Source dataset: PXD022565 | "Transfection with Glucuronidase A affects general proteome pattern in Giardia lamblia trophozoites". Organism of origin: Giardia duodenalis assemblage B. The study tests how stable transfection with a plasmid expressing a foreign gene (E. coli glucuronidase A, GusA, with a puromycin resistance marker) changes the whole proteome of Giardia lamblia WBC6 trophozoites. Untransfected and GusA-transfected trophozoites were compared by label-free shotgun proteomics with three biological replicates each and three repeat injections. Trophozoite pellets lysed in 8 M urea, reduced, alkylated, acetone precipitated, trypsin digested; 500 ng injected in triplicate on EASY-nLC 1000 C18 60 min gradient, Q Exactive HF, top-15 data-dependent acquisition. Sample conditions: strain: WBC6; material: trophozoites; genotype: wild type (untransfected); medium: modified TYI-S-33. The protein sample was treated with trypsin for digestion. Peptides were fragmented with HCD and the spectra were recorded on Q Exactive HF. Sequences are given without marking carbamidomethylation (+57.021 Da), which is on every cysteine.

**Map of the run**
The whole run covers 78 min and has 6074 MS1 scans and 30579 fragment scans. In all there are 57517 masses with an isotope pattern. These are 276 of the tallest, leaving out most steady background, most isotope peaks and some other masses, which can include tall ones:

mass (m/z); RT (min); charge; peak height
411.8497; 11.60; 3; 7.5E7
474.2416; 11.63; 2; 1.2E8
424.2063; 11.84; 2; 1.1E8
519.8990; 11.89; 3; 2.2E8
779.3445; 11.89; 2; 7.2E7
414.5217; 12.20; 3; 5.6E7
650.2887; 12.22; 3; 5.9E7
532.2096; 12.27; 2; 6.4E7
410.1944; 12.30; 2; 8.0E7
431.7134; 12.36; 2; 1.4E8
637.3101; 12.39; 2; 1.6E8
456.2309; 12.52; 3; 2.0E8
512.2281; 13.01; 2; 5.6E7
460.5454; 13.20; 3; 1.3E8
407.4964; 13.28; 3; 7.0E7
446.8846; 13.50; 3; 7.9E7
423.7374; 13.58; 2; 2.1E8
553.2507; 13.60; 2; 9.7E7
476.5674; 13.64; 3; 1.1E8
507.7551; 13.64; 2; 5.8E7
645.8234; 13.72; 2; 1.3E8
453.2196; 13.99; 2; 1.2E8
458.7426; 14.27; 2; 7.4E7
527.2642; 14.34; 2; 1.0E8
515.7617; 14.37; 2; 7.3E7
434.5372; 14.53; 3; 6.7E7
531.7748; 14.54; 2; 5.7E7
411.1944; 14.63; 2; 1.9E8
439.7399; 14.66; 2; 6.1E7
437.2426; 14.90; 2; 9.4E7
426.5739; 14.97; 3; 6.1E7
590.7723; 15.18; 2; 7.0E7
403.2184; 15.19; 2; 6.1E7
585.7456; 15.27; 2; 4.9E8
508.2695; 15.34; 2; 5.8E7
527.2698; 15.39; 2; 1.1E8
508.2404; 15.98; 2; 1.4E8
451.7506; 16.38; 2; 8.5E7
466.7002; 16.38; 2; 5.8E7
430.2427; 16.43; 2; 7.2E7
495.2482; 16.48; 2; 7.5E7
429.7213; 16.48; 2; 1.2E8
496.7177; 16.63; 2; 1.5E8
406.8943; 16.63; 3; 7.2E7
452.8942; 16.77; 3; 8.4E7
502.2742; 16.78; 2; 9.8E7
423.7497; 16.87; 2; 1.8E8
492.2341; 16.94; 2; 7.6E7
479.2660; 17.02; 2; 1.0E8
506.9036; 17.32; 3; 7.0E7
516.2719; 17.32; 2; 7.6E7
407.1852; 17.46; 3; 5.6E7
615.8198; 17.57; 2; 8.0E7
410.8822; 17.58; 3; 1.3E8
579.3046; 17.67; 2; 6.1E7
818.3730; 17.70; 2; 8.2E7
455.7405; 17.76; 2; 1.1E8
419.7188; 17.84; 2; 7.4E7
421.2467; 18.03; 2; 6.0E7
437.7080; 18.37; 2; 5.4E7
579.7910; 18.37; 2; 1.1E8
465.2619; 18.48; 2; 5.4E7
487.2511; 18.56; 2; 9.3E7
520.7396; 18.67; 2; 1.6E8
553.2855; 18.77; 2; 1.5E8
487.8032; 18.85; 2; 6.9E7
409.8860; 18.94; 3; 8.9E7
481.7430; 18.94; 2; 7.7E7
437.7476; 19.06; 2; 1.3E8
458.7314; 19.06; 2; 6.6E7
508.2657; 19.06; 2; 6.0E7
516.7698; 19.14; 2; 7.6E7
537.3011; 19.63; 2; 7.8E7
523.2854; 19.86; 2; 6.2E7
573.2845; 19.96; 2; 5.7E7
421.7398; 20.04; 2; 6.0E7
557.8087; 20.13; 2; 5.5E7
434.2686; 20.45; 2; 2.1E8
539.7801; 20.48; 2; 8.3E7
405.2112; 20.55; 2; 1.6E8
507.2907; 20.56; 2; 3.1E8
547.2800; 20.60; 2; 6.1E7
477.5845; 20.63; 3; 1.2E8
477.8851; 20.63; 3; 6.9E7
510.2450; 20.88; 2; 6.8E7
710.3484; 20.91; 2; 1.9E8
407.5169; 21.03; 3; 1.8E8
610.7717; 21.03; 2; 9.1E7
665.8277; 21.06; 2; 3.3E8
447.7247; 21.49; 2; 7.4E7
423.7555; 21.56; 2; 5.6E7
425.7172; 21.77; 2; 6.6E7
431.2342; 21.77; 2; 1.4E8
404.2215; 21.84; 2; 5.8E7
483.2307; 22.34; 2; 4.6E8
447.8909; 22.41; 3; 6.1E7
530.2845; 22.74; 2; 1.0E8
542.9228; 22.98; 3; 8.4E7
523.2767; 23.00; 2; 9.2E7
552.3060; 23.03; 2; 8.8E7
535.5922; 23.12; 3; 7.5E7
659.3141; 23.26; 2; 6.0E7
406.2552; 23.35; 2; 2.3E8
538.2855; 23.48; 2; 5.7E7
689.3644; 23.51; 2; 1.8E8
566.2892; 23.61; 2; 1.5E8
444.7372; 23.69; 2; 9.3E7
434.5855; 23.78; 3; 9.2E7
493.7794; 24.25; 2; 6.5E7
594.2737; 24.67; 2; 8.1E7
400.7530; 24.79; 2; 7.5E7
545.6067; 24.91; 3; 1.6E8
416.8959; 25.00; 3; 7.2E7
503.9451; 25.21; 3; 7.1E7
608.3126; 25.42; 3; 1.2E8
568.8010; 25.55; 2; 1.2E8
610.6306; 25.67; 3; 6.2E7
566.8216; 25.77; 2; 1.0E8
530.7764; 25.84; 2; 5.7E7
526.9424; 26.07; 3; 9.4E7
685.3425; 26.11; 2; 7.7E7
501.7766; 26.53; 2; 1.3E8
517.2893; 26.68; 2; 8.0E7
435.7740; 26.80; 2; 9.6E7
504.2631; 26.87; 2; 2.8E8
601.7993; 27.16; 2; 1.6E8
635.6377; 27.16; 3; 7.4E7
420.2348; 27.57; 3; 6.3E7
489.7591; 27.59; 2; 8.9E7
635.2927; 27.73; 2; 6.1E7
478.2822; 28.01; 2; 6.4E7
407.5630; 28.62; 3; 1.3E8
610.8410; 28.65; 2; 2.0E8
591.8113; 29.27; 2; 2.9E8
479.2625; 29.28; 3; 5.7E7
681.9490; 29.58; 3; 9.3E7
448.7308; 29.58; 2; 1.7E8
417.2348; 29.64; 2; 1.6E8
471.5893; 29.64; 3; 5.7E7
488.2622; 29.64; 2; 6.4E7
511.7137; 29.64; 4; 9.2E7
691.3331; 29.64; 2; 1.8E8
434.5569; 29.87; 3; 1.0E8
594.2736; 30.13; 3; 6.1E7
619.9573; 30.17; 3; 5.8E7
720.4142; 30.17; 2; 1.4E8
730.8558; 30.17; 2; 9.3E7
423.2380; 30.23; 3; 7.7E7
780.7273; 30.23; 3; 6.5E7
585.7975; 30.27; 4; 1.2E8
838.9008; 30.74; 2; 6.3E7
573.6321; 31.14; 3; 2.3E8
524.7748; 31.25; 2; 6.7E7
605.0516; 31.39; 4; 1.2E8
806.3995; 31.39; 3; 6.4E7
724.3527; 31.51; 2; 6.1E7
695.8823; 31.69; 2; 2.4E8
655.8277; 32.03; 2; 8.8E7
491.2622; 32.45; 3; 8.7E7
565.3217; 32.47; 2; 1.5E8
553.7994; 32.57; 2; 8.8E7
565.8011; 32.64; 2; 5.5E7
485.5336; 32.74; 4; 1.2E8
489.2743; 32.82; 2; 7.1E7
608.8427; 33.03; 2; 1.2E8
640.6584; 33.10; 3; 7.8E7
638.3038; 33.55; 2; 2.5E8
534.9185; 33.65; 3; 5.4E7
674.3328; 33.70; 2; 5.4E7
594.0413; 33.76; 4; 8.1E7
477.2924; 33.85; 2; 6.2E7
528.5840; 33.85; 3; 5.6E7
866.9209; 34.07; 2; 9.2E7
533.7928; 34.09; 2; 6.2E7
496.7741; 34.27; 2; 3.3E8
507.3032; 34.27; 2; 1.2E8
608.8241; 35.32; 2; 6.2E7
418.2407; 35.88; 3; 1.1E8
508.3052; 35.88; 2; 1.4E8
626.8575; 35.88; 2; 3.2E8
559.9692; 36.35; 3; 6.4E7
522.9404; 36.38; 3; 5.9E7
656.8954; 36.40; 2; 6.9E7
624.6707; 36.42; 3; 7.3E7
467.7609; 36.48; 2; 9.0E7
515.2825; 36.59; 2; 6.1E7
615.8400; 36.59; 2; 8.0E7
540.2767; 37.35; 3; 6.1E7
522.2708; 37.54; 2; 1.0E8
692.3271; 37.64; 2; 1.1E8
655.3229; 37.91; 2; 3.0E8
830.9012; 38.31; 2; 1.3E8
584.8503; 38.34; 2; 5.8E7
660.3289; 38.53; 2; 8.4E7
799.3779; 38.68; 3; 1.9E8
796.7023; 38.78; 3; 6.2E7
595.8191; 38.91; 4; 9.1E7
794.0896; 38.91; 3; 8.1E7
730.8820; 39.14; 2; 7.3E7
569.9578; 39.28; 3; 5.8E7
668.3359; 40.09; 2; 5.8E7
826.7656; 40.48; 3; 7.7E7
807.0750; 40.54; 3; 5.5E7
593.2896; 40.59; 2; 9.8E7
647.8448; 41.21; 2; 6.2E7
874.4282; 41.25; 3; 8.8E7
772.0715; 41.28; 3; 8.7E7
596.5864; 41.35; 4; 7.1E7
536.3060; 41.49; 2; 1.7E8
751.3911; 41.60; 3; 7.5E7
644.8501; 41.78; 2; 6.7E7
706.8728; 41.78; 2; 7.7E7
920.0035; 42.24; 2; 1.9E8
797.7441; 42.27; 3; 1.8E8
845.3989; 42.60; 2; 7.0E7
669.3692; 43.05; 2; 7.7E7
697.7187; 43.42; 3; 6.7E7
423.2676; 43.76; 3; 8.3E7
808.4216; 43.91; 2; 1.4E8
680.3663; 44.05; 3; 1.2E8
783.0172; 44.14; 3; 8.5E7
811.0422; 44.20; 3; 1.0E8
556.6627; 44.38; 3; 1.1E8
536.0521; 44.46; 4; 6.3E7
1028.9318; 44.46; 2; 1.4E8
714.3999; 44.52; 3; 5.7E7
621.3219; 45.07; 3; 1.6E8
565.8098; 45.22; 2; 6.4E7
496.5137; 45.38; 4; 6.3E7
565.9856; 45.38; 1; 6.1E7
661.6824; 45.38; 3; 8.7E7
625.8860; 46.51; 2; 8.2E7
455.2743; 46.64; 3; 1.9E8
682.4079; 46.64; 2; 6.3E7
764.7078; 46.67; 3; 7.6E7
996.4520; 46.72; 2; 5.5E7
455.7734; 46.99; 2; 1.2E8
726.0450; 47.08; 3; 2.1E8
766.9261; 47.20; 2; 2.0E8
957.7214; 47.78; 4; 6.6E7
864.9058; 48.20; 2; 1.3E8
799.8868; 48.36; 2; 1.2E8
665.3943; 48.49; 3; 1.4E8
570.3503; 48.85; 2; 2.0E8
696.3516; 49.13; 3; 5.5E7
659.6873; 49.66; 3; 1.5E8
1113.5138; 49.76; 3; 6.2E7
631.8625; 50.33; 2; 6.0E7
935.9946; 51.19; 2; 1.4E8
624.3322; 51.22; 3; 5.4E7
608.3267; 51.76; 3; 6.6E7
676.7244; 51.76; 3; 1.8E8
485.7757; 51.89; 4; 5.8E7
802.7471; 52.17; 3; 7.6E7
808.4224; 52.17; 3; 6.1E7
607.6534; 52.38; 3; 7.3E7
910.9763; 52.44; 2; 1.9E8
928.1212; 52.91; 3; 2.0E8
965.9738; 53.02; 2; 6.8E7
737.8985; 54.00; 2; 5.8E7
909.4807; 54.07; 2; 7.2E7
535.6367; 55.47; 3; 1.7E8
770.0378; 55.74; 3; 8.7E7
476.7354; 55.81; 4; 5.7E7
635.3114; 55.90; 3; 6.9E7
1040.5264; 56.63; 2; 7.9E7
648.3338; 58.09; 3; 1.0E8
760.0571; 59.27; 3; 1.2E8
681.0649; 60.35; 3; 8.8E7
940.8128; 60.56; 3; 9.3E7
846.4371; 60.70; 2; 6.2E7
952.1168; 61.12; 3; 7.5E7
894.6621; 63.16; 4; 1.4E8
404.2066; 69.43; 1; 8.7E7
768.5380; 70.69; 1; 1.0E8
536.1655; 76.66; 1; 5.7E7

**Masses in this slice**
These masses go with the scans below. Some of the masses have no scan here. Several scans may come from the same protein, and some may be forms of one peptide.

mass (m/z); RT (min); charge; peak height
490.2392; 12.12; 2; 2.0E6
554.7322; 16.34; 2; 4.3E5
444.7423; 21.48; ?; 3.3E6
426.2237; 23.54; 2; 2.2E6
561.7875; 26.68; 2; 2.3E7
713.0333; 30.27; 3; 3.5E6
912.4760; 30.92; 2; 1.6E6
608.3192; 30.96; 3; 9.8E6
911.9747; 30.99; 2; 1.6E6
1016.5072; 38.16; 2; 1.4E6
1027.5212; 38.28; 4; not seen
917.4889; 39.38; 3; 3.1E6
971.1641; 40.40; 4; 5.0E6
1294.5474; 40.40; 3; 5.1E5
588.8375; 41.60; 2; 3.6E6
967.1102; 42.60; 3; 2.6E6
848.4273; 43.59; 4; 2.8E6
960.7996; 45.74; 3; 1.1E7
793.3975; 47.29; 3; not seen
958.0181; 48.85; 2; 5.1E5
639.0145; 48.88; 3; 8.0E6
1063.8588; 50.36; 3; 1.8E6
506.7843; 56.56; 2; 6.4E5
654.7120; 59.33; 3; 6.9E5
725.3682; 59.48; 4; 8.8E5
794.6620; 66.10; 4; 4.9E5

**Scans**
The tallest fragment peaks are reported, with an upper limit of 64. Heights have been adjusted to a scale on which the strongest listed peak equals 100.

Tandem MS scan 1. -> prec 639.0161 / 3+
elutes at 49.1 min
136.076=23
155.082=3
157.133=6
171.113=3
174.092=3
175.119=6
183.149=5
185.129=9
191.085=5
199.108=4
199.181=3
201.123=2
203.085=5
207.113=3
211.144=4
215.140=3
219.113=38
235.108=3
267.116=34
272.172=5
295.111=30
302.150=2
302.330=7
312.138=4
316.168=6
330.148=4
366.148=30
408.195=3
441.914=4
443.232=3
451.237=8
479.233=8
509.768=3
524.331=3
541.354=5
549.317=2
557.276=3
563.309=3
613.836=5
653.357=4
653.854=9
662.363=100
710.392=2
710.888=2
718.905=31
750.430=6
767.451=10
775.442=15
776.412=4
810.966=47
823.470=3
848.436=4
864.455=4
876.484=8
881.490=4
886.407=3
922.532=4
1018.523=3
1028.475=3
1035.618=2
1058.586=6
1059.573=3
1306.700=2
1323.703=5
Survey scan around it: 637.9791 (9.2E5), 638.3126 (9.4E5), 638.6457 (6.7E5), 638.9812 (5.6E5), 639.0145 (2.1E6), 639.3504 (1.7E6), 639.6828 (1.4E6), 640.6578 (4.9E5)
Annotated peaks:
ion	m/z
y_1 +R	175.12
y_2 +P	272.17
y_4 +IR	541.35
y_6 +PE	767.45
y_7 +N	881.49
y_9²⁺ +ML	563.31
y_10²⁺ +T	613.84
y_11²⁺ +P	662.36
y_12²⁺ +I	718.91
y_13²⁺ +I	775.44
y_14²⁺ +A	810.97
y_15²⁺ +M	876.48
b_2 +YM	295.11
b_3 +A	366.15
b_4 +I	479.23
y_4-NH3	524.33
y_6-NH3	750.43
y_11-NH3	1306.70
y_11-H2O²⁺	653.36
y_11-NH3²⁺	653.85
y_12-NH3²⁺	710.39
a_2	267.12
a_4	451.24
internal AI-CO	157.13
internal PT-CO	171.11
internal IP-CO	183.15
internal AI	185.13
internal PT	199.11
internal MA	203.09
internal IP	211.14
internal PTM-H2O	312.14
internal MAI	316.17
internal PTM	330.15
internal IPTM	443.23
internal PTMLN	557.28
immonium Y	136.08
y_12-NH3²⁺ M+1	710.89
Proposed peptide: YMAIIPTMLNPEIRPR
Match confidence: 0.99

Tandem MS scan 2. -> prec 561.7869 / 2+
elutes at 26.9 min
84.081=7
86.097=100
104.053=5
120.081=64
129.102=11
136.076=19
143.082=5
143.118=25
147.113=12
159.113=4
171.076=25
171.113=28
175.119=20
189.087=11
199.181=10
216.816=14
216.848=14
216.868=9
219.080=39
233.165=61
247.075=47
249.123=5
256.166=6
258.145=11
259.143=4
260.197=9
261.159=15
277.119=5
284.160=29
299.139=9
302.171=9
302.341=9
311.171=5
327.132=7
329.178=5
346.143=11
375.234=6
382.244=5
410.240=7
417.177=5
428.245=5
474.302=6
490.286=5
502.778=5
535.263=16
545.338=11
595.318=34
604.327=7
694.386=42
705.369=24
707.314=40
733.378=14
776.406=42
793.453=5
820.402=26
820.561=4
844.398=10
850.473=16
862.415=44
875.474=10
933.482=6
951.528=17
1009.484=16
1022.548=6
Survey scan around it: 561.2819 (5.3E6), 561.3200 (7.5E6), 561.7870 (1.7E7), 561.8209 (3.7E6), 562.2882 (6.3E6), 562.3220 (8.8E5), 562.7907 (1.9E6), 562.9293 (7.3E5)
Annotated peaks:
ion	m/z
y_1 +K	147.11
y_2 +L	260.20
y_4 +TE	490.29
y_5 +N	604.33
y_6 +E	733.38
y_7 +E	862.42
y_8 +F	1009.48
b_2 +LF	261.16
y_1-H2O	129.10
y_7-H2O	844.40
a_2	233.17
immonium K-NH3	84.08
immonium L/I	86.10
immonium F	120.08
Proposed peptide: LFEENTELK
Match confidence: 0.99
Likely also present: DMVACAVVTR (2+, m/z 561.28): y_1 175.12, b_2 247.08, b_3 346.14, y_3 375.23, b_4 417.18, y_4 474.30, y_5 545.34, y_6 705.37, y_7 776.41, y_8 875.47

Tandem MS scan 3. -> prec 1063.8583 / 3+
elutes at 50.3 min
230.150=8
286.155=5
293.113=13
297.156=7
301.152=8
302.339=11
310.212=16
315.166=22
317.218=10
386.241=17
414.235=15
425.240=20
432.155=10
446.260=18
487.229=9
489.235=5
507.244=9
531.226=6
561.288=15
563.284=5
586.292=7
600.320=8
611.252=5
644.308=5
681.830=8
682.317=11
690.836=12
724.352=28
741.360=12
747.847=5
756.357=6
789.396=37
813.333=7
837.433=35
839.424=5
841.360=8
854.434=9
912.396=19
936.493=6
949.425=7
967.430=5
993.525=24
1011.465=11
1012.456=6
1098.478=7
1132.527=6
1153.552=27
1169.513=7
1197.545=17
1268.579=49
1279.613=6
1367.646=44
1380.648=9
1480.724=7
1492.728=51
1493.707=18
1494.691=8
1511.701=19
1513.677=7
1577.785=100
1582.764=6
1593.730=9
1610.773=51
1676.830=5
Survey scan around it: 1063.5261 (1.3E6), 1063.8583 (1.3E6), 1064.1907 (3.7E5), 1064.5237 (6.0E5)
Annotated peaks:
ion	m/z
y_3 +GLK	317.22
y_4 +E	446.26
y_5 +D	561.29
y_6 +Y	724.35
y_7 +I	837.43
y_8 +V	936.49
y_9 +G	993.53
y_10 +C	1153.55
y_11 +D	1268.58
y_12 +V	1367.65
y_13 +I	1480.72
y_14 +P	1577.79
y_14²⁺	789.40
b_3 +ISN	315.17
b_4 +V	414.24
b_5 +W	600.32
b_12	1279.61
b_13 +T	1380.65
b_13²⁺	690.84
b_14 +M	1511.70
b_14²⁺	756.36
b_15 +V	1610.77
b_3-H2O	297.16
b_13-H2O²⁺	681.83
b_13-NH3²⁺	682.32
b_14-H2O	1493.71
b_14-NH3	1494.69
b_14-NH3²⁺	747.85
b_15-NH3	1593.73
a_4	386.24
internal VW	286.16
internal SNV	301.15
internal VPI	310.21
internal PIVD	425.24
internal VDCG	432.16
internal SNVW	487.23
Proposed peptide: ISNVWVAGNHSNTMVPIVDCGVIYDEGLK isolated at M+2
Match confidence: 0.99

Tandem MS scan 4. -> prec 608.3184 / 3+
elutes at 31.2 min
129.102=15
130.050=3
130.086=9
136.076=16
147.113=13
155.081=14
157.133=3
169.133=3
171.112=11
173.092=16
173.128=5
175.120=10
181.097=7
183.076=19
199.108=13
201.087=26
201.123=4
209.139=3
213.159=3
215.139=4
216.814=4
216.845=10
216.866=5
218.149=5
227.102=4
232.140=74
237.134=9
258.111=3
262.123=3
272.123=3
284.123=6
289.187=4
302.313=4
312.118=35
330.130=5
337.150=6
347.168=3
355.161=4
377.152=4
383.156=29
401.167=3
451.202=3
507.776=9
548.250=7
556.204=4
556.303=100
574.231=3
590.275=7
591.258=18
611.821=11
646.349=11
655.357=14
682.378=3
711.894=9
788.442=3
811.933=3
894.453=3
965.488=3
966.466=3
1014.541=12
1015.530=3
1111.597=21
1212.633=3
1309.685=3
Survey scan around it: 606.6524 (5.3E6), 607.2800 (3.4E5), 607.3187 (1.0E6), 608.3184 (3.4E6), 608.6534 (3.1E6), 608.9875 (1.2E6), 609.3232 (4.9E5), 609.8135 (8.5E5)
Annotated peaks:
ion	m/z
y_1 +K	147.11
y_2 +A	218.15
y_3 +A	289.19
y_7	788.44
y_9 +PE	1014.54
y_9²⁺	507.78
y_10 +P	1111.60
y_10²⁺	556.30
y_11 +T	1212.63
y_12 +P	1309.69
y_12²⁺	655.36
y_13²⁺ +L	711.89
y_15²⁺ +EA	811.93
b_2 +EA	201.09
b_3 +E	330.13
b_4 +A	401.17
y_1-H2O	129.10
y_1-NH3	130.09
y_2-NH3	201.12
y_12-H2O²⁺	646.35
b_2-H2O	183.08
b_3-H2O	312.12
b_4-H2O	383.16
a_2	173.09
internal PT-CO	171.11
internal PT-H2O	181.10
internal PT	199.11
internal PE	227.10
internal AEA	272.12
Proposed peptide: EAEALPTPPEKELEAAK
Match confidence: 0.99

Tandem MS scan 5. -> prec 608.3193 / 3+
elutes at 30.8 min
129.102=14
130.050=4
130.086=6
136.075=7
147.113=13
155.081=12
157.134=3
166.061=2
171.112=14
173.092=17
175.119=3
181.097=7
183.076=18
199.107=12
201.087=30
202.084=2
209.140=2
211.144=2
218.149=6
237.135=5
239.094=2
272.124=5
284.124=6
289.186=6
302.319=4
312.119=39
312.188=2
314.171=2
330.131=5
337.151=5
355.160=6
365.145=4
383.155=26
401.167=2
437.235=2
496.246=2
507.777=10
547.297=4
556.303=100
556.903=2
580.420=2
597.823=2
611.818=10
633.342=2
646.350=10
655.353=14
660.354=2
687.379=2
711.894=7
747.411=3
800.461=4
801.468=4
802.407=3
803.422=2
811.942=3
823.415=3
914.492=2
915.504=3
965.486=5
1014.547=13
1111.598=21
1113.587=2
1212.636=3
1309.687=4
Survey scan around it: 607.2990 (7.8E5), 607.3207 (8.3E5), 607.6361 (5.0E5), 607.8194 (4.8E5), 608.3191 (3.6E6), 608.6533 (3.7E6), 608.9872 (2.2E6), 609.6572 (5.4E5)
The same precursor as scan 4 and at about the same time. Shared peaks include that scan's y_9²⁺, y_10, y_10²⁺, y_11, y_12, y_12²⁺, y_13²⁺ and y_15²⁺.
Annotated peaks:
ion	m/z
y_1 +K	147.11
y_2 +A	218.15
y_3 +A	289.19
y_6 +ELE	660.35
y_9 +PEK	1014.55
y_9²⁺	507.78
y_10 +P	1111.60
y_10²⁺	556.30
y_11 +T	1212.64
y_12 +P	1309.69
y_12²⁺	655.35
y_13²⁺ +L	711.89
y_14²⁺ +A	747.41
y_15²⁺ +E	811.94
b_2 +EA	201.09
b_3 +E	330.13
b_4 +A	401.17
y_1-H2O	129.10
y_1-NH3	130.09
y_10-H2O²⁺	547.30
y_11-H2O²⁺	597.82
y_12-H2O²⁺	646.35
y_15-NH3²⁺	803.42
b_2-H2O	183.08
b_3-H2O	312.12
b_4-H2O	383.16
b_5-H2O	496.25
a_2	173.09
internal PT-CO	171.11
internal PT-H2O	181.10
internal PT	199.11
internal LP	211.14
internal AEA	272.12
internal EAL	314.17
Proposed peptide: EAEALPTPPEKELEAAK
Match confidence: 0.99

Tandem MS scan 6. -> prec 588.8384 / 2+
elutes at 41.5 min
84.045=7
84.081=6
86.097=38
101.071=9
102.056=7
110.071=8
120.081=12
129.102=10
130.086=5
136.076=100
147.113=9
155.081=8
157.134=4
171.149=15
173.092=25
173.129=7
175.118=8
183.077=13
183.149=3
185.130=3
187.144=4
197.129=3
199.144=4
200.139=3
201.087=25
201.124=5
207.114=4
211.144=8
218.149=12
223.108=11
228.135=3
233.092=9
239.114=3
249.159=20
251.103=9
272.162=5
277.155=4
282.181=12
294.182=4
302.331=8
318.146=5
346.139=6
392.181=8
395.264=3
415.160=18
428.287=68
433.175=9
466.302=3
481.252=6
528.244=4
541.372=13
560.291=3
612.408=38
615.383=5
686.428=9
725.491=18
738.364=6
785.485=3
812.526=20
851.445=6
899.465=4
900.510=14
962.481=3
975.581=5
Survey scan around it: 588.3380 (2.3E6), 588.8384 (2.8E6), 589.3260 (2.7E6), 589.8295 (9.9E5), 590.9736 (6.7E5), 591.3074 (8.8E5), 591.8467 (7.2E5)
Annotated peaks:
ion	m/z
y_1 +K	147.11
y_2 +A	218.15
y_4 +PL	428.29
y_5 +L	541.37
y_6 +A	612.41
y_7 +L	725.49
y_8 +S	812.53
y_9 +Y	975.58
b_2 +EA	201.09
y_1-H2O	129.10
y_1-NH3	130.09
y_2-H2O	200.14
y_2-NH3	201.12
b_2-H2O	183.08
b_3-H2O	346.14
b_4-H2O	433.18
a_1	102.06
a_2	173.09
internal LA-CO	157.13
internal LP-CO	183.15
internal LA	185.13
internal LP	211.14
internal YS-CO	223.11
internal YS-H2O	233.09
internal YS	251.10
internal SLA	272.16
internal ALP	282.18
internal LALP	395.26
immonium E-H2O	84.05
immonium K-NH3	84.08
immonium L/I	86.10
immonium Y	136.08
Proposed peptide: EAYSLALPLAK isolated at M+1
Match confidence: 0.90
Likely also present: LYDVAVELVR (2+, m/z 588.83): y_1 175.12, b_2 277.16, b_3 392.18, y_5 615.38, y_7 785.49, y_8 900.51

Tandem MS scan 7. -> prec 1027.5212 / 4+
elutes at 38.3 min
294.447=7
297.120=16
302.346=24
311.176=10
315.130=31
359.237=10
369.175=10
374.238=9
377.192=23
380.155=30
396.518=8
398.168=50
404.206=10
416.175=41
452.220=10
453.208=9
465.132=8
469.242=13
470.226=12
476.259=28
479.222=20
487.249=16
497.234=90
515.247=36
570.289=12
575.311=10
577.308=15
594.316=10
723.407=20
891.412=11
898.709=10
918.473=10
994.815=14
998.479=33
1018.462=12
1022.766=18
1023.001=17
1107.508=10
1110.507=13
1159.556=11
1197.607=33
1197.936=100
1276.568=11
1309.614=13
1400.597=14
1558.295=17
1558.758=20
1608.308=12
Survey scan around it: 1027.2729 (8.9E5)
Annotated peaks:
ion	m/z
y_3 +INK	374.24
y_5 +GY	594.32
y_13²⁺	723.41
y_30²⁺	1558.76
y_31²⁺ +V	1608.31
y_35³⁺	1197.94
b_3 +EGQ	315.13
b_4 +T	416.18
b_5 +V	515.25
b_9	891.41
b_3-H2O	297.12
b_4-H2O	398.17
b_5-H2O	497.23
a_5	487.25
p-H2O⁴⁺	1022.77
p-NH3⁴⁺	1023.00
internal PAAH	377.19
internal PAAHV	476.26
internal PAAHVT	577.31
Proposed peptide: EGQTVPAAHVTGSN[+0.9840]AAASTNVVRPNDDTAERLPIAGYINK isolated at M+1
Match confidence: 0.15
Alternative assignments: EGQTVPAAHVTGSNAAASTN[+0.9840]VVRPNDDTAERLPIAGYINK isolated at M+1 - 0.15; EGQTVPAAHVTGSNAAASTNVVRPN[+0.9840]DDTAERLPIAGYINK isolated at M+1 - 0.15; EGQTVPAAHVTGSNAAASTNVVRPNDDTAERLPIAGYINK isolated at M+2 - 0.15
The 1 Da shift has two readings: isotope or deamidation.

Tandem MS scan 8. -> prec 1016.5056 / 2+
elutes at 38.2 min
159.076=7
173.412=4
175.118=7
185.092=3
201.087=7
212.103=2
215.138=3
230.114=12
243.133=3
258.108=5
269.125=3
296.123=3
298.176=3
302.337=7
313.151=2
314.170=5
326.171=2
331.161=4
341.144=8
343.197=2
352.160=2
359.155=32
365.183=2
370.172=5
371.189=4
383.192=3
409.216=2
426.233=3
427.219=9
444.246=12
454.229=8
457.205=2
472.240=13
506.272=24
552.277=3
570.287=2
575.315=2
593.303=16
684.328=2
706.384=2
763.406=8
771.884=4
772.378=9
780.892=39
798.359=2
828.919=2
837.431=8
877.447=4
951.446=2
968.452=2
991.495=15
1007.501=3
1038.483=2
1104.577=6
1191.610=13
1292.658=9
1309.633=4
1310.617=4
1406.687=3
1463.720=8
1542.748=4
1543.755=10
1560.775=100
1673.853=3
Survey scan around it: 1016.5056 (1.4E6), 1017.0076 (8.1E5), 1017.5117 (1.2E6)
Annotated peaks:
ion	m/z
y_1 +R	175.12
y_3 +SF	409.22
y_4 +P	506.27
y_5 +S	593.30
y_6 +L	706.38
y_7 +G	763.41
y_8 +N	877.45
y_9 +N	991.50
y_10 +I	1104.58
y_11 +S	1191.61
y_12 +T	1292.66
y_13 +N	1406.69
y_14 +G	1463.72
y_15 +P	1560.78
y_15²⁺	780.89
y_16 +L	1673.85
y_16²⁺	837.43
b_2 +TG	159.08
b_3 +A	230.11
b_4 +E	359.16
b_5 +L	472.24
y_15-NH3	1543.76
y_15-H2O²⁺	771.88
y_15-NH3²⁺	772.38
y_16-NH3²⁺	828.92
b_3-H2O	212.10
b_4-H2O	341.14
b_5-H2O	454.23
a_4	331.16
a_5	444.25
p-H2O²⁺	1007.50
internal SP	185.09
internal AE	201.09
internal EL-CO	215.14
internal EL	243.13
internal GAE	258.11
internal PGN	269.13
internal LSP	298.18
internal AEL	314.17
internal PGNT	370.17
internal GAEL	371.19
internal PGNTS	457.21
internal PGNTSI	570.29
Proposed peptide: TGAELPGNTSINNGLSPSFR
Match confidence: 0.99

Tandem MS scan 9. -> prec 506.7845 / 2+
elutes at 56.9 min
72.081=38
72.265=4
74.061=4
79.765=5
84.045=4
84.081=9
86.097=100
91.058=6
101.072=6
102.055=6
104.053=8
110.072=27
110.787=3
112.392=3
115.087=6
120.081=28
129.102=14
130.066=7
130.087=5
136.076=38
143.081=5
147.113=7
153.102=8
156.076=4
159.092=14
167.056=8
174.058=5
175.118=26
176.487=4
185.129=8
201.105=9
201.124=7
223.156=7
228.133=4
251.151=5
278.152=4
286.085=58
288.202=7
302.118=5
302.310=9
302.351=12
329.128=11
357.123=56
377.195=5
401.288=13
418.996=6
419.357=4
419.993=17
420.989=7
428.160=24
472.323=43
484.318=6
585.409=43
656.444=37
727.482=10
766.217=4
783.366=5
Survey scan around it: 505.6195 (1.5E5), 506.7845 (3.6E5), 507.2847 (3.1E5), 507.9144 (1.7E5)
Annotated peaks: -
Proposed peptide: none found

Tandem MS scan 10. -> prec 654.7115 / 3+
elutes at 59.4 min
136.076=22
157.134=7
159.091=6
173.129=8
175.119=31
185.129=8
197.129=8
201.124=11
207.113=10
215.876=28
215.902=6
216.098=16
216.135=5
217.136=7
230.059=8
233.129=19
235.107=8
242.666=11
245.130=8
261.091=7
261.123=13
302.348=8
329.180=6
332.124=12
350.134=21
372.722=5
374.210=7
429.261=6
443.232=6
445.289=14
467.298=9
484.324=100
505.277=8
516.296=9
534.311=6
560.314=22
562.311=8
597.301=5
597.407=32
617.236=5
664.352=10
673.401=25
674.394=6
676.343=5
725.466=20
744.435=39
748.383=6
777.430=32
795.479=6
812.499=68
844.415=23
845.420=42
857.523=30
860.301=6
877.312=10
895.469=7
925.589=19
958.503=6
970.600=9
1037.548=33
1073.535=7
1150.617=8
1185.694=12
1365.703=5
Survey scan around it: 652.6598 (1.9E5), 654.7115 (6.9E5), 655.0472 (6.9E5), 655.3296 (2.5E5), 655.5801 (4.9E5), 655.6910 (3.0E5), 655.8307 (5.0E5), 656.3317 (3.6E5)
Annotated peaks:
ion	m/z
y_1 +R	175.12
y_4 +PVI	484.32
y_4²⁺	242.67
y_5 +L	597.41
y_6 +Q	725.47
y_7 +S	812.50
y_8 +L	925.59
y_10 +PY	1185.69
b_2 +SK	216.14
b_6	664.35
b_7 +L	777.43
b_9 +PY	1037.55
b_10 +L	1150.62
b_12 +SQ	1365.70
y_4-NH3	467.30
y_7-NH3	795.48
internal LS-CO	173.13
internal PV	197.13
internal LS	201.12
internal SQ	216.10
internal PY-CO	233.13
internal PF	245.13
internal PY	261.12
internal LSQ	329.18
internal LPY	374.21
internal PFFL	505.28
immonium Y	136.08
Proposed peptide: SKGPFFLPYLSQLPVIR
Match confidence: 0.99

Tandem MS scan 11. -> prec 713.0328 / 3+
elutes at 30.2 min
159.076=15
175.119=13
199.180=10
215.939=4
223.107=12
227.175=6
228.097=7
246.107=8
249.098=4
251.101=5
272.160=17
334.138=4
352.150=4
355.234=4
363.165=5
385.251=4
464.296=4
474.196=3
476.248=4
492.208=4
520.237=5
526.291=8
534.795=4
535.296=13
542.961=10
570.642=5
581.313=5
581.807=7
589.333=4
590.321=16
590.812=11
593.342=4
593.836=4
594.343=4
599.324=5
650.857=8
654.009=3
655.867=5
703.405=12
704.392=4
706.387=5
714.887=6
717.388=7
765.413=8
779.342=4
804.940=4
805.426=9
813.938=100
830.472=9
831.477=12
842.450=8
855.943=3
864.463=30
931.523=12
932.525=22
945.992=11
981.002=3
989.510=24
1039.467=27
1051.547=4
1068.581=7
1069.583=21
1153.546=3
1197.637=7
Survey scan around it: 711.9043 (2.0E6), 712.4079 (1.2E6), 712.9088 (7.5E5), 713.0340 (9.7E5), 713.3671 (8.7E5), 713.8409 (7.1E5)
Annotated peaks:
ion	m/z
y_1 +R	175.12
y_3 +PI	385.25
y_10²⁺	593.84
y_11²⁺ +N	650.86
y_12²⁺ +Q	714.89
y_13²⁺ +T	765.41
y_14²⁺ +P	813.94
y_15²⁺ +T	864.46
y_16²⁺ +Y	945.99
y_17²⁺ +S	989.51
b_2 +SA	159.08
b_3 +S	246.11
y_14-H2O²⁺	804.94
y_14-NH3²⁺	805.43
y_15-NH3²⁺	855.94
y_17-NH3²⁺	981.00
b_3-H2O	228.10
b_5-H2O	492.21
internal SY-CO	223.11
internal SY	251.10
internal SYT-H2O	334.14
internal SYT	352.15
y_10²⁺ M+1	594.34
Proposed peptide: SASYTPTQNGYSPLQRPIR isolated at M+1
Match confidence: 0.99

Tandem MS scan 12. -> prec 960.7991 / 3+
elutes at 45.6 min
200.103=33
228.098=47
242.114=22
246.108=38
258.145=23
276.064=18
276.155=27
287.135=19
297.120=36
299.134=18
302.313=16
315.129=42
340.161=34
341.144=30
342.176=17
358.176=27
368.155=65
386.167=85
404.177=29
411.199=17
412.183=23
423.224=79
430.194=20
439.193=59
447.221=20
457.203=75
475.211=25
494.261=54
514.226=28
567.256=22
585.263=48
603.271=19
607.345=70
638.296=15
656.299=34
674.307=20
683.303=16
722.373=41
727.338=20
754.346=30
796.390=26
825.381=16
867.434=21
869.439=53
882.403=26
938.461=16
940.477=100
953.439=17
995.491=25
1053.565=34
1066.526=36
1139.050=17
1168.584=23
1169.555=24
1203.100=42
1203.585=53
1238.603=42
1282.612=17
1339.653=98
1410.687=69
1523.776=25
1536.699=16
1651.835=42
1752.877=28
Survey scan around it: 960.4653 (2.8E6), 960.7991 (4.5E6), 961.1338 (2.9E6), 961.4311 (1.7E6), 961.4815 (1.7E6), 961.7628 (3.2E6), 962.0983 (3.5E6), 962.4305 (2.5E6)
Annotated peaks:
ion	m/z
y_2 +EK	276.16
y_3 +F	423.22
y_4 +A	494.26
y_5 +L	607.35
y_6 +D	722.37
y_7 +F	869.44
y_8 +A	940.48
y_9 +I	1053.57
y_10 +D	1168.58
y_11 +N	1282.61
y_12 +G	1339.65
y_13 +A	1410.69
y_14 +L	1523.78
y_16 +GA	1651.84
y_17 +T	1752.88
y_23²⁺	1139.05
y_25²⁺ +GA	1203.10
y_26²⁺ +A	1238.60
b_3 +SGT	246.11
b_5 +SA	404.18
b_6 +A	475.21
b_8 +GA	603.27
b_9 +A	674.31
y_2-H2O	258.15
b_3-H2O	228.10
b_4-H2O	315.13
b_5-H2O	386.17
b_6-H2O	457.20
b_7-H2O	514.23
b_8-H2O	585.26
b_9-H2O	656.30
b_10-H2O	727.34
a_6	447.22
internal AAG	200.10
internal SAAG	287.14
Proposed peptide: SGTSAAGAAAASSHTGALAGNDIAFDLAFEK isolated at M+1
Match confidence: 0.99

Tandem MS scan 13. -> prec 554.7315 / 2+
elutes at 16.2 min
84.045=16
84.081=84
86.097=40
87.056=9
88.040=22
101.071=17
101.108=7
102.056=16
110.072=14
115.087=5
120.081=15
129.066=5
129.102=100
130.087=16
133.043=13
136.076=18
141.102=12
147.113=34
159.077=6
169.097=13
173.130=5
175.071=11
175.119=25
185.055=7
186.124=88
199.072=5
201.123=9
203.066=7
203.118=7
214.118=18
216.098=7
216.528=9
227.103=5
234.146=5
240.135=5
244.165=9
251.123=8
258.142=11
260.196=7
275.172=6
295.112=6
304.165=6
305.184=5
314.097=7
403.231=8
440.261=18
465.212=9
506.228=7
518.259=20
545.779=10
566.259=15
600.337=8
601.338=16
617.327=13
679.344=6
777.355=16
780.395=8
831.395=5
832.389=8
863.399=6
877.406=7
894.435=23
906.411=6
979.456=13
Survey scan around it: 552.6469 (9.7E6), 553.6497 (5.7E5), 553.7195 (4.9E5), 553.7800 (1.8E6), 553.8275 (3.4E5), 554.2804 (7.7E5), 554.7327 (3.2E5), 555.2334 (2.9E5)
Annotated peaks:
ion	m/z
y_1 +R	175.12
y_2 +E	304.17
y_3 +V	403.23
y_4 +D	518.26
y_5 +V	617.33
y_6 +C	777.36
b_2 +DS	203.07
y_4-NH3²⁺	251.12
b_2-H2O	185.06
b_3-H2O	314.10
a_1	88.04
a_2	175.07
immonium E-H2O	84.05
immonium E	102.06
immonium C(cam)	133.04
Proposed peptide: DSECVDVER
Match confidence: 0.99

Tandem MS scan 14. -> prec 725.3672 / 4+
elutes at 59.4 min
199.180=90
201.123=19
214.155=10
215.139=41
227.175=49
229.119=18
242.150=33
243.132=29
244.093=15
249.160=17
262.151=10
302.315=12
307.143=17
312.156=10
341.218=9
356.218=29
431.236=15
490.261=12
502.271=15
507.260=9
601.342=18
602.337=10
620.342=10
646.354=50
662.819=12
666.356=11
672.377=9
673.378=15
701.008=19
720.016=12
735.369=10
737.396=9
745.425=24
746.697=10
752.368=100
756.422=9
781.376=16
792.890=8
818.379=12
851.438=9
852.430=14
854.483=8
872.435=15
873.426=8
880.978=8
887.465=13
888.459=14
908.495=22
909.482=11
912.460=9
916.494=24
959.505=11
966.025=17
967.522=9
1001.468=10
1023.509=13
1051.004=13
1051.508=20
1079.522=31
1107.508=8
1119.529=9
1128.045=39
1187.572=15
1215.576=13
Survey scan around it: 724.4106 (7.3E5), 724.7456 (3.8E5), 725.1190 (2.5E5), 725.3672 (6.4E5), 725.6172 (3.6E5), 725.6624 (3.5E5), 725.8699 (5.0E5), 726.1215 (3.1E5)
Annotated peaks:
ion	m/z
y_2 +CK	307.14
y_4 +SL	507.26
y_5 +L	620.34
y_6 +D	735.37
y_7 +H	872.44
y_8 +E	1001.47
y_10 +SV	1187.57
y_11²⁺ +H	662.82
y_13²⁺ +FI	792.89
y_17²⁺	1051.00
y_17³⁺	701.01
y_18²⁺ +G	1079.52
y_18³⁺	720.02
y_19²⁺ +P	1128.05
y_19³⁺	752.37
y_20³⁺ +S	781.38
b_2 +II	227.18
b_3 +E	356.22
y_5-H2O	602.34
y_19-NH3²⁺	1119.53
a_2	199.18
internal LS	201.12
internal IE-CO	215.14
internal VE	229.12
internal IE	243.13
y_17²⁺ M+1	1051.51
Proposed peptide: IIELSSPGPYQQFIHSVEHDLSLCK isolated at M+1
Match confidence: 0.99

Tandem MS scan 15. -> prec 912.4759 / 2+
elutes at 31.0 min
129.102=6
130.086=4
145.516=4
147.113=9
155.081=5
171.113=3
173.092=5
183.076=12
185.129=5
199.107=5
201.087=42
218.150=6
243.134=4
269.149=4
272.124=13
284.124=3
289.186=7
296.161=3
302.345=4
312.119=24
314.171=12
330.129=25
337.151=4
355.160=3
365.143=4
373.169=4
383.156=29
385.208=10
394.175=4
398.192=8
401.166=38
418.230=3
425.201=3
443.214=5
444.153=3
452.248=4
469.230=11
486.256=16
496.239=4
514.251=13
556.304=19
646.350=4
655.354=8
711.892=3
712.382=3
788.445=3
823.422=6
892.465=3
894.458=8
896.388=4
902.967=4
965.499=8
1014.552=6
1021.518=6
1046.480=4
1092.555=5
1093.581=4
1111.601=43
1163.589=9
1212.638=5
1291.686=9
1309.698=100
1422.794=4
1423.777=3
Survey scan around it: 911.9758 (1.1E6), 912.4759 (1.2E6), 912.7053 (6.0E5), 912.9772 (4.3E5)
Annotated peaks:
ion	m/z
y_1 +K	147.11
y_2 +A	218.15
y_3 +A	289.19
y_4 +E	418.23
y_7 +KEL	788.45
y_9 +PE	1014.55
y_10 +P	1111.60
y_10²⁺	556.30
y_11 +T	1212.64
y_12 +P	1309.70
y_12²⁺	655.35
y_13 +L	1422.79
y_13²⁺	711.89
b_2 +EA	201.09
b_3 +E	330.13
b_4 +A	401.17
b_5 +L	514.25
b_11	1163.59
y_1-H2O	129.10
y_1-NH3	130.09
y_10-H2O	1093.58
y_12-H2O	1291.69
y_12-H2O²⁺	646.35
b_2-H2O	183.08
b_3-H2O	312.12
b_4-H2O	383.16
b_5-H2O	496.24
a_2	173.09
a_4	373.17
a_5	486.26
p-H2O²⁺	902.97
internal PT-CO	171.11
internal AL	185.13
internal PT	199.11
internal EL	243.13
internal AEA	272.12
internal PTP	296.16
internal EAL	314.17
internal AEAL	385.21
internal TPPE	425.20
internal ELEA	443.21
internal PPEK	452.25
Proposed peptide: EAEALPTPPEKELEAAK isolated at M+1
Match confidence: 0.99

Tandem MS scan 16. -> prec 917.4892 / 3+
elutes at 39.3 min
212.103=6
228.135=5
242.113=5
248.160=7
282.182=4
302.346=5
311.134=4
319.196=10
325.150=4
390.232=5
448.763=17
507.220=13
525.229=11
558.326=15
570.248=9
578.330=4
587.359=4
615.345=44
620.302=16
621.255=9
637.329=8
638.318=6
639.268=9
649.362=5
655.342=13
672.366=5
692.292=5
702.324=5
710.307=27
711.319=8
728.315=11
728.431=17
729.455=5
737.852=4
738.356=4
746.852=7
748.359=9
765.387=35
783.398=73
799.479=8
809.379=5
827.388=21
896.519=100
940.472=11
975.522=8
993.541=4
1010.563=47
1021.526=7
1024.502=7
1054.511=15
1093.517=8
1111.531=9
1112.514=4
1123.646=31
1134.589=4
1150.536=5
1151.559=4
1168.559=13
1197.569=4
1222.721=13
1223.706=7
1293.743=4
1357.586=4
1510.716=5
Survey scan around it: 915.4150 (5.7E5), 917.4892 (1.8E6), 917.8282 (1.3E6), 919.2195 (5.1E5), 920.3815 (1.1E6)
Annotated peaks: -
Proposed peptide: unassigned

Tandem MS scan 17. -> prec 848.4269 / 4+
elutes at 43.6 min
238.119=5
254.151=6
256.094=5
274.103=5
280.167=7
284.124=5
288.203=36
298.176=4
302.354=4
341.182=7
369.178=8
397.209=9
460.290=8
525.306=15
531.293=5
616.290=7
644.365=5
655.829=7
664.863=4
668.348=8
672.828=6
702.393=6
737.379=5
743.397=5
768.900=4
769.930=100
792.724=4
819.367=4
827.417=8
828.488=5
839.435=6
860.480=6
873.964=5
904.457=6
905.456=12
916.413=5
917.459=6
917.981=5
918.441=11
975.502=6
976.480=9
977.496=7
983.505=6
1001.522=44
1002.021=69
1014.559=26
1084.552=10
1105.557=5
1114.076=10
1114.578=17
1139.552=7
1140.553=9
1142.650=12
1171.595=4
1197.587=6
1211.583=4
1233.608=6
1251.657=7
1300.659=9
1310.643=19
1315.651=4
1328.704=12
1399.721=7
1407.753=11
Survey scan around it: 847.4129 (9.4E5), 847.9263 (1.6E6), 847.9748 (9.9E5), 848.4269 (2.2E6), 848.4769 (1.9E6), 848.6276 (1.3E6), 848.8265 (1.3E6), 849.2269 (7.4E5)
Annotated peaks:
ion	m/z
y_2 +IR	288.20
y_4 +TA	460.29
y_8	860.48
y_9 +D	975.50
y_12 +TSH	1300.66
y_13 +V	1399.72
y_14²⁺ +H	768.90
y_16²⁺ +PI	873.96
y_17²⁺ +S	917.46
y_19²⁺ +PA	1001.52
y_21²⁺ +PQ	1114.08
y_22²⁺ +N[+0.9840]	1171.60
b_3 +EGS	274.10
y_21-NH3²⁺	1105.56
b_3-H2O	256.09
b_4-H2O	369.18
b_9-H2O	916.41
internal SPI-H2O	280.17
internal SPI	298.18
y_19²⁺ M+1	1002.02
y_21²⁺ M+1	1114.58
Proposed peptide: EGSIMTDSIIN[+0.9840]PQPASPIHVTSHDLATDTAIR isolated at M+2
Match confidence: 0.45
Alternative assignments: EGSIMTDSIINPQPASPIHVTSHDLATDTAIR isolated at M+3 - 0.30; EGSIMTDSIINPQ[+0.9840]PASPIHVTSHDLATDTAIR isolated at M+2 - 0.15
The 1 Da shift has two readings: isotope or deamidation.

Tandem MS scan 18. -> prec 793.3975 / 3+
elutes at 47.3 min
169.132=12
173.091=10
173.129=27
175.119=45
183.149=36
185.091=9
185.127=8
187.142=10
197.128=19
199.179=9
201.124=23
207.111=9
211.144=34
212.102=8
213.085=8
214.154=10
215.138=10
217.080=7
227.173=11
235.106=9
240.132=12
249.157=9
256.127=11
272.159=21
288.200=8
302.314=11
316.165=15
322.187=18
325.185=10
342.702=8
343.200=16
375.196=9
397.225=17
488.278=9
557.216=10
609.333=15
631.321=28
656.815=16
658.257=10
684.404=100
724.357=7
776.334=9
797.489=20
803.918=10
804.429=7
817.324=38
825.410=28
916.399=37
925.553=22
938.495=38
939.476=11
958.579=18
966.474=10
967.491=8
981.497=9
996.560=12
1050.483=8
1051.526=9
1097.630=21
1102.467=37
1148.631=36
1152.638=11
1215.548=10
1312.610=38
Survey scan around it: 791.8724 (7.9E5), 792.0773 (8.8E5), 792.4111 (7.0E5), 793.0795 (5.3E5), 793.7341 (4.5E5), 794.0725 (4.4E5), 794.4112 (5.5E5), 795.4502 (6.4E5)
Annotated peaks:
ion	m/z
y_1 +R	175.12
y_3 +AE	375.20
y_4 +L	488.28
y_6 +PV	684.40
y_6²⁺	342.70
y_7 +L	797.49
y_8 +Q	925.55
y_10 +TA	1097.63
b_6	557.22
b_7 +T	658.26
y_15-NH3²⁺	803.92
y_18-NH3²⁺	967.49
Proposed peptide: GGEPSETPNPDSITAQLPVLAER
Match confidence: 0.90

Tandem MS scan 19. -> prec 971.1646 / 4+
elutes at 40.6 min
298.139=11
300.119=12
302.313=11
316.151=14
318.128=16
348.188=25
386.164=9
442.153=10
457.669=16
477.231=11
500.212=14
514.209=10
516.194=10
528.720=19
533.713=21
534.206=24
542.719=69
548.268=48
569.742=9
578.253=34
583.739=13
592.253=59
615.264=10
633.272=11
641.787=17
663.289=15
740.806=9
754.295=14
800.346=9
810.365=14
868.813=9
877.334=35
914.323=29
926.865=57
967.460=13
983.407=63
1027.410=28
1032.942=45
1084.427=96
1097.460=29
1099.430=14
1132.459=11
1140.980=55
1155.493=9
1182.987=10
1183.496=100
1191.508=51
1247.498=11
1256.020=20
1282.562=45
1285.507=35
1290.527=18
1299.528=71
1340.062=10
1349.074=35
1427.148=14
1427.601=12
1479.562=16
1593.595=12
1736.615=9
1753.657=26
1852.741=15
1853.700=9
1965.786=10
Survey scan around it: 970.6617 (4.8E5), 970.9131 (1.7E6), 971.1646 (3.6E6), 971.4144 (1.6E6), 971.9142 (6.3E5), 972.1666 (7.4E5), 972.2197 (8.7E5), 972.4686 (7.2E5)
Annotated peaks:
ion	m/z
y_3 +NSK	348.19
y_4 +E	477.23
y_5 +A	548.27
y_6 +D	663.29
y_7 +F	810.37
y_9 +CE	1099.43
y_11 +GE	1285.51
y_13 +GH	1479.56
y_15 +CN	1753.66
y_15²⁺	877.33
y_16 +V	1852.74
y_16²⁺	926.87
y_17 +L	1965.79
y_17²⁺	983.41
y_18²⁺ +V	1032.94
y_19²⁺ +E	1097.46
y_20²⁺ +S	1140.98
y_21²⁺ +T	1191.51
y_22²⁺ +E	1256.02
y_23²⁺ +S	1299.53
y_24²⁺ +V	1349.07
b_4	442.15
b_7 +PTN	754.30
b_8 +C	914.32
b_8²⁺	457.67
b_9 +L	1027.41
b_9²⁺	514.21
b_10 +G	1084.43
b_10²⁺	542.72
b_11 +V	1183.50
b_11²⁺	592.25
b_12 +V	1282.56
b_12²⁺	641.79
b_15²⁺ +SET	800.35
y_15-NH3	1736.62
y_15-NH3²⁺	868.81
y_20-NH3²⁺	1132.46
y_21-NH3²⁺	1182.99
y_22-NH3²⁺	1247.50
y_23-H2O²⁺	1290.53
y_24-H2O²⁺	1340.06
b_10-H2O²⁺	533.71
b_10-NH3²⁺	534.21
b_11-NH3²⁺	583.74
b_12-NH3²⁺	633.27
internal VSE-H2O	298.14
internal SET-H2O	300.12
internal VSE	316.15
internal SET	318.13
Proposed peptide: SGCHPTNCLGVVSETSEVLVCNGHGECEFDAENSK isolated at M+2
Match confidence: 0.99

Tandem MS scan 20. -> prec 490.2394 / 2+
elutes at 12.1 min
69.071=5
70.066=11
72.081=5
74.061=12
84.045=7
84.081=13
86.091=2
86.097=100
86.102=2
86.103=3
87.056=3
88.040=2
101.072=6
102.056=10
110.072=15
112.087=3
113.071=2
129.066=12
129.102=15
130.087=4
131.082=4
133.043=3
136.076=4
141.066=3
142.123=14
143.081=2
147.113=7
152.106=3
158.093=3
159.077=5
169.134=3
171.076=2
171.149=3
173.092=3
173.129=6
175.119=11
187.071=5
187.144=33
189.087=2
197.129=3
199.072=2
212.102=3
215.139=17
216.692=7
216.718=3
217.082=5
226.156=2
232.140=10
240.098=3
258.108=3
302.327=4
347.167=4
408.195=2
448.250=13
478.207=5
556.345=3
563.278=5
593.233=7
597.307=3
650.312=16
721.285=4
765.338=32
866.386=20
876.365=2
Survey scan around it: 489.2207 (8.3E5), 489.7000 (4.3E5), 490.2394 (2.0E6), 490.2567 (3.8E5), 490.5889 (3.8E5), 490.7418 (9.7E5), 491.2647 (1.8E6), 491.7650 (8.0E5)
Annotated peaks:
ion	m/z
y_1 +R	175.12
y_4 +TAT	448.25
y_5 +D	563.28
y_6 +S	650.31
y_7 +D	765.34
y_8 +T	866.39
b_2 +IT	215.14
y_1-NH3	158.09
b_2-H2O	197.13
a_2	187.14
internal TA	173.09
internal TD-CO	189.09
internal TD-H2O	199.07
internal TD	217.08
immonium T	74.06
immonium L/I	86.10
immonium D	88.04
immonium R-NH3	112.09
Proposed peptide: ITDSDTATR
Match confidence: 0.99
Likely also present: AGEQDMDGR (2+, m/z 489.70): b_2 129.07, y_2 232.14, b_3 258.11, y_3 347.17, y_4 478.21, y_5 593.23

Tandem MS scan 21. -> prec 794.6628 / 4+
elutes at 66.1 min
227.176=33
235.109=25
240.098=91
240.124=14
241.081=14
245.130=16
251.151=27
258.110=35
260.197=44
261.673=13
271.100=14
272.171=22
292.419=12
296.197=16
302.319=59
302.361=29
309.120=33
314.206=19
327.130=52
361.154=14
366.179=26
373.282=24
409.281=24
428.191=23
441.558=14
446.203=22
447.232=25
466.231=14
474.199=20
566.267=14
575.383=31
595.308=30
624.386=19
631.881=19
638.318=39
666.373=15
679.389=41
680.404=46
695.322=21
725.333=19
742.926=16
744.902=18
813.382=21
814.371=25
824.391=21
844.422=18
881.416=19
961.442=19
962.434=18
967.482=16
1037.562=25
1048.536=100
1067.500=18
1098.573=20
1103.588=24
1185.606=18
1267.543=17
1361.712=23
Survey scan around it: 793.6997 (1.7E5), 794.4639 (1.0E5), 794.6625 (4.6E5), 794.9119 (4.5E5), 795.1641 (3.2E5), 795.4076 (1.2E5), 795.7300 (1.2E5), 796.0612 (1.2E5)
Annotated peaks:
ion	m/z
y_2 +IK	260.20
y_3 +L	373.28
y_5 +TT	575.38
y_12²⁺	679.39
y_13²⁺ +M	744.90
y_18²⁺	1037.56
b_2 +EQ	258.11
b_2-H2O	240.10
b_2-NH3	241.08
b_3-H2O	327.13
b_4-H2O	474.20
internal DLH	366.18
Proposed peptide: EQSFIDLHMVELMLMPSRLDVDTTLIK isolated at M+1
Match confidence: 0.90

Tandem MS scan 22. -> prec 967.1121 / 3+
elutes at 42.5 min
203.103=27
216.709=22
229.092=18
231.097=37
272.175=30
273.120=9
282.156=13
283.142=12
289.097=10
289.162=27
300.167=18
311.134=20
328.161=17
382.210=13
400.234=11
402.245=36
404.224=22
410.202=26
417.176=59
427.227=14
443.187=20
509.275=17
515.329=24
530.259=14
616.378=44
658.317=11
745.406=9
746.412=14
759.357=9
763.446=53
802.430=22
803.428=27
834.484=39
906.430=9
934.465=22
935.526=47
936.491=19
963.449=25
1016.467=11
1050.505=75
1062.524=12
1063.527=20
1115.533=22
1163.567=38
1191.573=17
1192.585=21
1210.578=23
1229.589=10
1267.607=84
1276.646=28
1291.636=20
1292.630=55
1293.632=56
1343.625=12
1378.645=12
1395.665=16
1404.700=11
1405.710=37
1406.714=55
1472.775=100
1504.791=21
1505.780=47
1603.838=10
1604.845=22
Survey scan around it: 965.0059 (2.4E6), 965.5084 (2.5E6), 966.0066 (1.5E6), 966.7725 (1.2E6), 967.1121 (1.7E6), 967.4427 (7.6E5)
Annotated peaks: -
Proposed peptide: unassigned

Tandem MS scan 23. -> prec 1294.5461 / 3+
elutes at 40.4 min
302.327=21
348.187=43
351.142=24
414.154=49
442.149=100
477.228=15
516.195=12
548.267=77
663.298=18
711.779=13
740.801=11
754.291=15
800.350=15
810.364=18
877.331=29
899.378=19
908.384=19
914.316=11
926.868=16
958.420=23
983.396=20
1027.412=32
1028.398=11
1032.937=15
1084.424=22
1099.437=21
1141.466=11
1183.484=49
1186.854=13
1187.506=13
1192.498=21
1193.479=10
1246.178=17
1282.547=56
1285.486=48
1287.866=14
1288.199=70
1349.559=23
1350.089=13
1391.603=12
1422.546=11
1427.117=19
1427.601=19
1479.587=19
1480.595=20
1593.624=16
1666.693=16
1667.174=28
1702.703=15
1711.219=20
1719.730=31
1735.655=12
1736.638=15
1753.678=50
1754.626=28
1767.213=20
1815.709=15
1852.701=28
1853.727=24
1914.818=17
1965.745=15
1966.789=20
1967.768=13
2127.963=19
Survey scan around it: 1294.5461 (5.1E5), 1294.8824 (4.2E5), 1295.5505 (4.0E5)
Annotated peaks:
ion	m/z
y_3 +NSK	348.19
y_4 +E	477.23
y_5 +A	548.27
y_6 +D	663.30
y_7 +F	810.36
y_9 +CE	1099.44
y_11 +GE	1285.49
y_12 +H	1422.55
y_12²⁺	711.78
y_13 +G	1479.59
y_14 +N	1593.62
y_15 +C	1753.68
y_15²⁺	877.33
y_16 +V	1852.70
y_16²⁺	926.87
y_17²⁺ +L	983.40
y_18²⁺ +V	1032.94
y_26²⁺	1427.12
y_31²⁺	1719.73
b_4	442.15
b_7 +PTN	754.29
b_8 +C	914.32
b_9 +L	1027.41
b_10 +G	1084.42
b_11 +V	1183.48
b_12 +V	1282.55
b_15²⁺ +SET	800.35
b_17²⁺ +SE	908.38
b_18 +V	1914.82
b_30²⁺	1666.69
y_15-H2O	1735.66
y_15-NH3	1736.64
y_31-NH3²⁺	1711.22
b_17-H2O²⁺	899.38
b_22-NH3²⁺	1192.50
a_4	414.15
p-H2O³⁺	1287.87
p-NH3³⁺	1288.20
y_13 M+1	1480.60
Proposed peptide: SGCHPTNCLGVVSETSEVLVCNGHGECEFDAENSK isolated at M+2
Match confidence: 0.85
Alternative assignments: SGCHPTNCLGVVSETSEVLVCN[+0.9840]GHGECEFDAENSK isolated at M+1 - 0.15
The 1 Da shift has two readings: isotope or deamidation.

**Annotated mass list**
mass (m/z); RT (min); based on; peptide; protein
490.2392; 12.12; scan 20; ITDSDTATR; -
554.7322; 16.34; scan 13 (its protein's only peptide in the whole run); DSECVDVER; Putative phosphoprotein phosphatase family protein (A0A132NPH5) (rests on one peptide)
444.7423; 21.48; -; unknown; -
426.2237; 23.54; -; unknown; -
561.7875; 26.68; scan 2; LFEENTELK; -
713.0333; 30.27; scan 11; SASYTPTQNGYSPLQRPIR isolated at M+1; -
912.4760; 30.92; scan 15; EAEALPTPPEKELEAAK isolated at M+1; -
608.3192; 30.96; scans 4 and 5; EAEALPTPPEKELEAAK; -
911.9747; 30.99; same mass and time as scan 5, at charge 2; EAEALPTPPEKELEAAK; -
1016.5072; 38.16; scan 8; TGAELPGNTSINNGLSPSFR; -
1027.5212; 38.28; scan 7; EGQTVPAAHVTGSN[+0.9840]AAASTNVVRPNDDTAERLPIAGYINK isolated at M+1 (only a guess); -
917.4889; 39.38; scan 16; unknown; -
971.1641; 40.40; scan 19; SGCHPTNCLGVVSETSEVLVCNGHGECEFDAENSK isolated at M+2; -
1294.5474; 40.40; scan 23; SGCHPTNCLGVVSETSEVLVCNGHGECEFDAENSK isolated at M+2; -
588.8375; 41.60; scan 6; EAYSLALPLAK isolated at M+1; -
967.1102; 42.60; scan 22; unknown; -
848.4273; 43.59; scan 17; EGSIMTDSIIN[+0.9840]PQPASPIHVTSHDLATDTAIR isolated at M+2 (uncertain); -
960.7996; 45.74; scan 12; SGTSAAGAAAASSHTGALAGNDIAFDLAFEK isolated at M+1; -
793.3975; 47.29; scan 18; GGEPSETPNPDSITAQLPVLAER; -
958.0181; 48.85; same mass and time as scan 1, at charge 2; YMAIIPTMLNPEIRPR; -
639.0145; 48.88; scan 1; YMAIIPTMLNPEIRPR; -
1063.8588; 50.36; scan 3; ISNVWVAGNHSNTMVPIVDCGVIYDEGLK isolated at M+2; -
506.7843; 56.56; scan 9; unknown; -
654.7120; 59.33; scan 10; SKGPFFLPYLSQLPVIR; -
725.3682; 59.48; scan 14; IIELSSPGPYQQFIHSVEHDLSLCK isolated at M+1; -
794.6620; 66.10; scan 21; EQSFIDLHMVELMLMPSRLDVDTTLIK isolated at M+1; -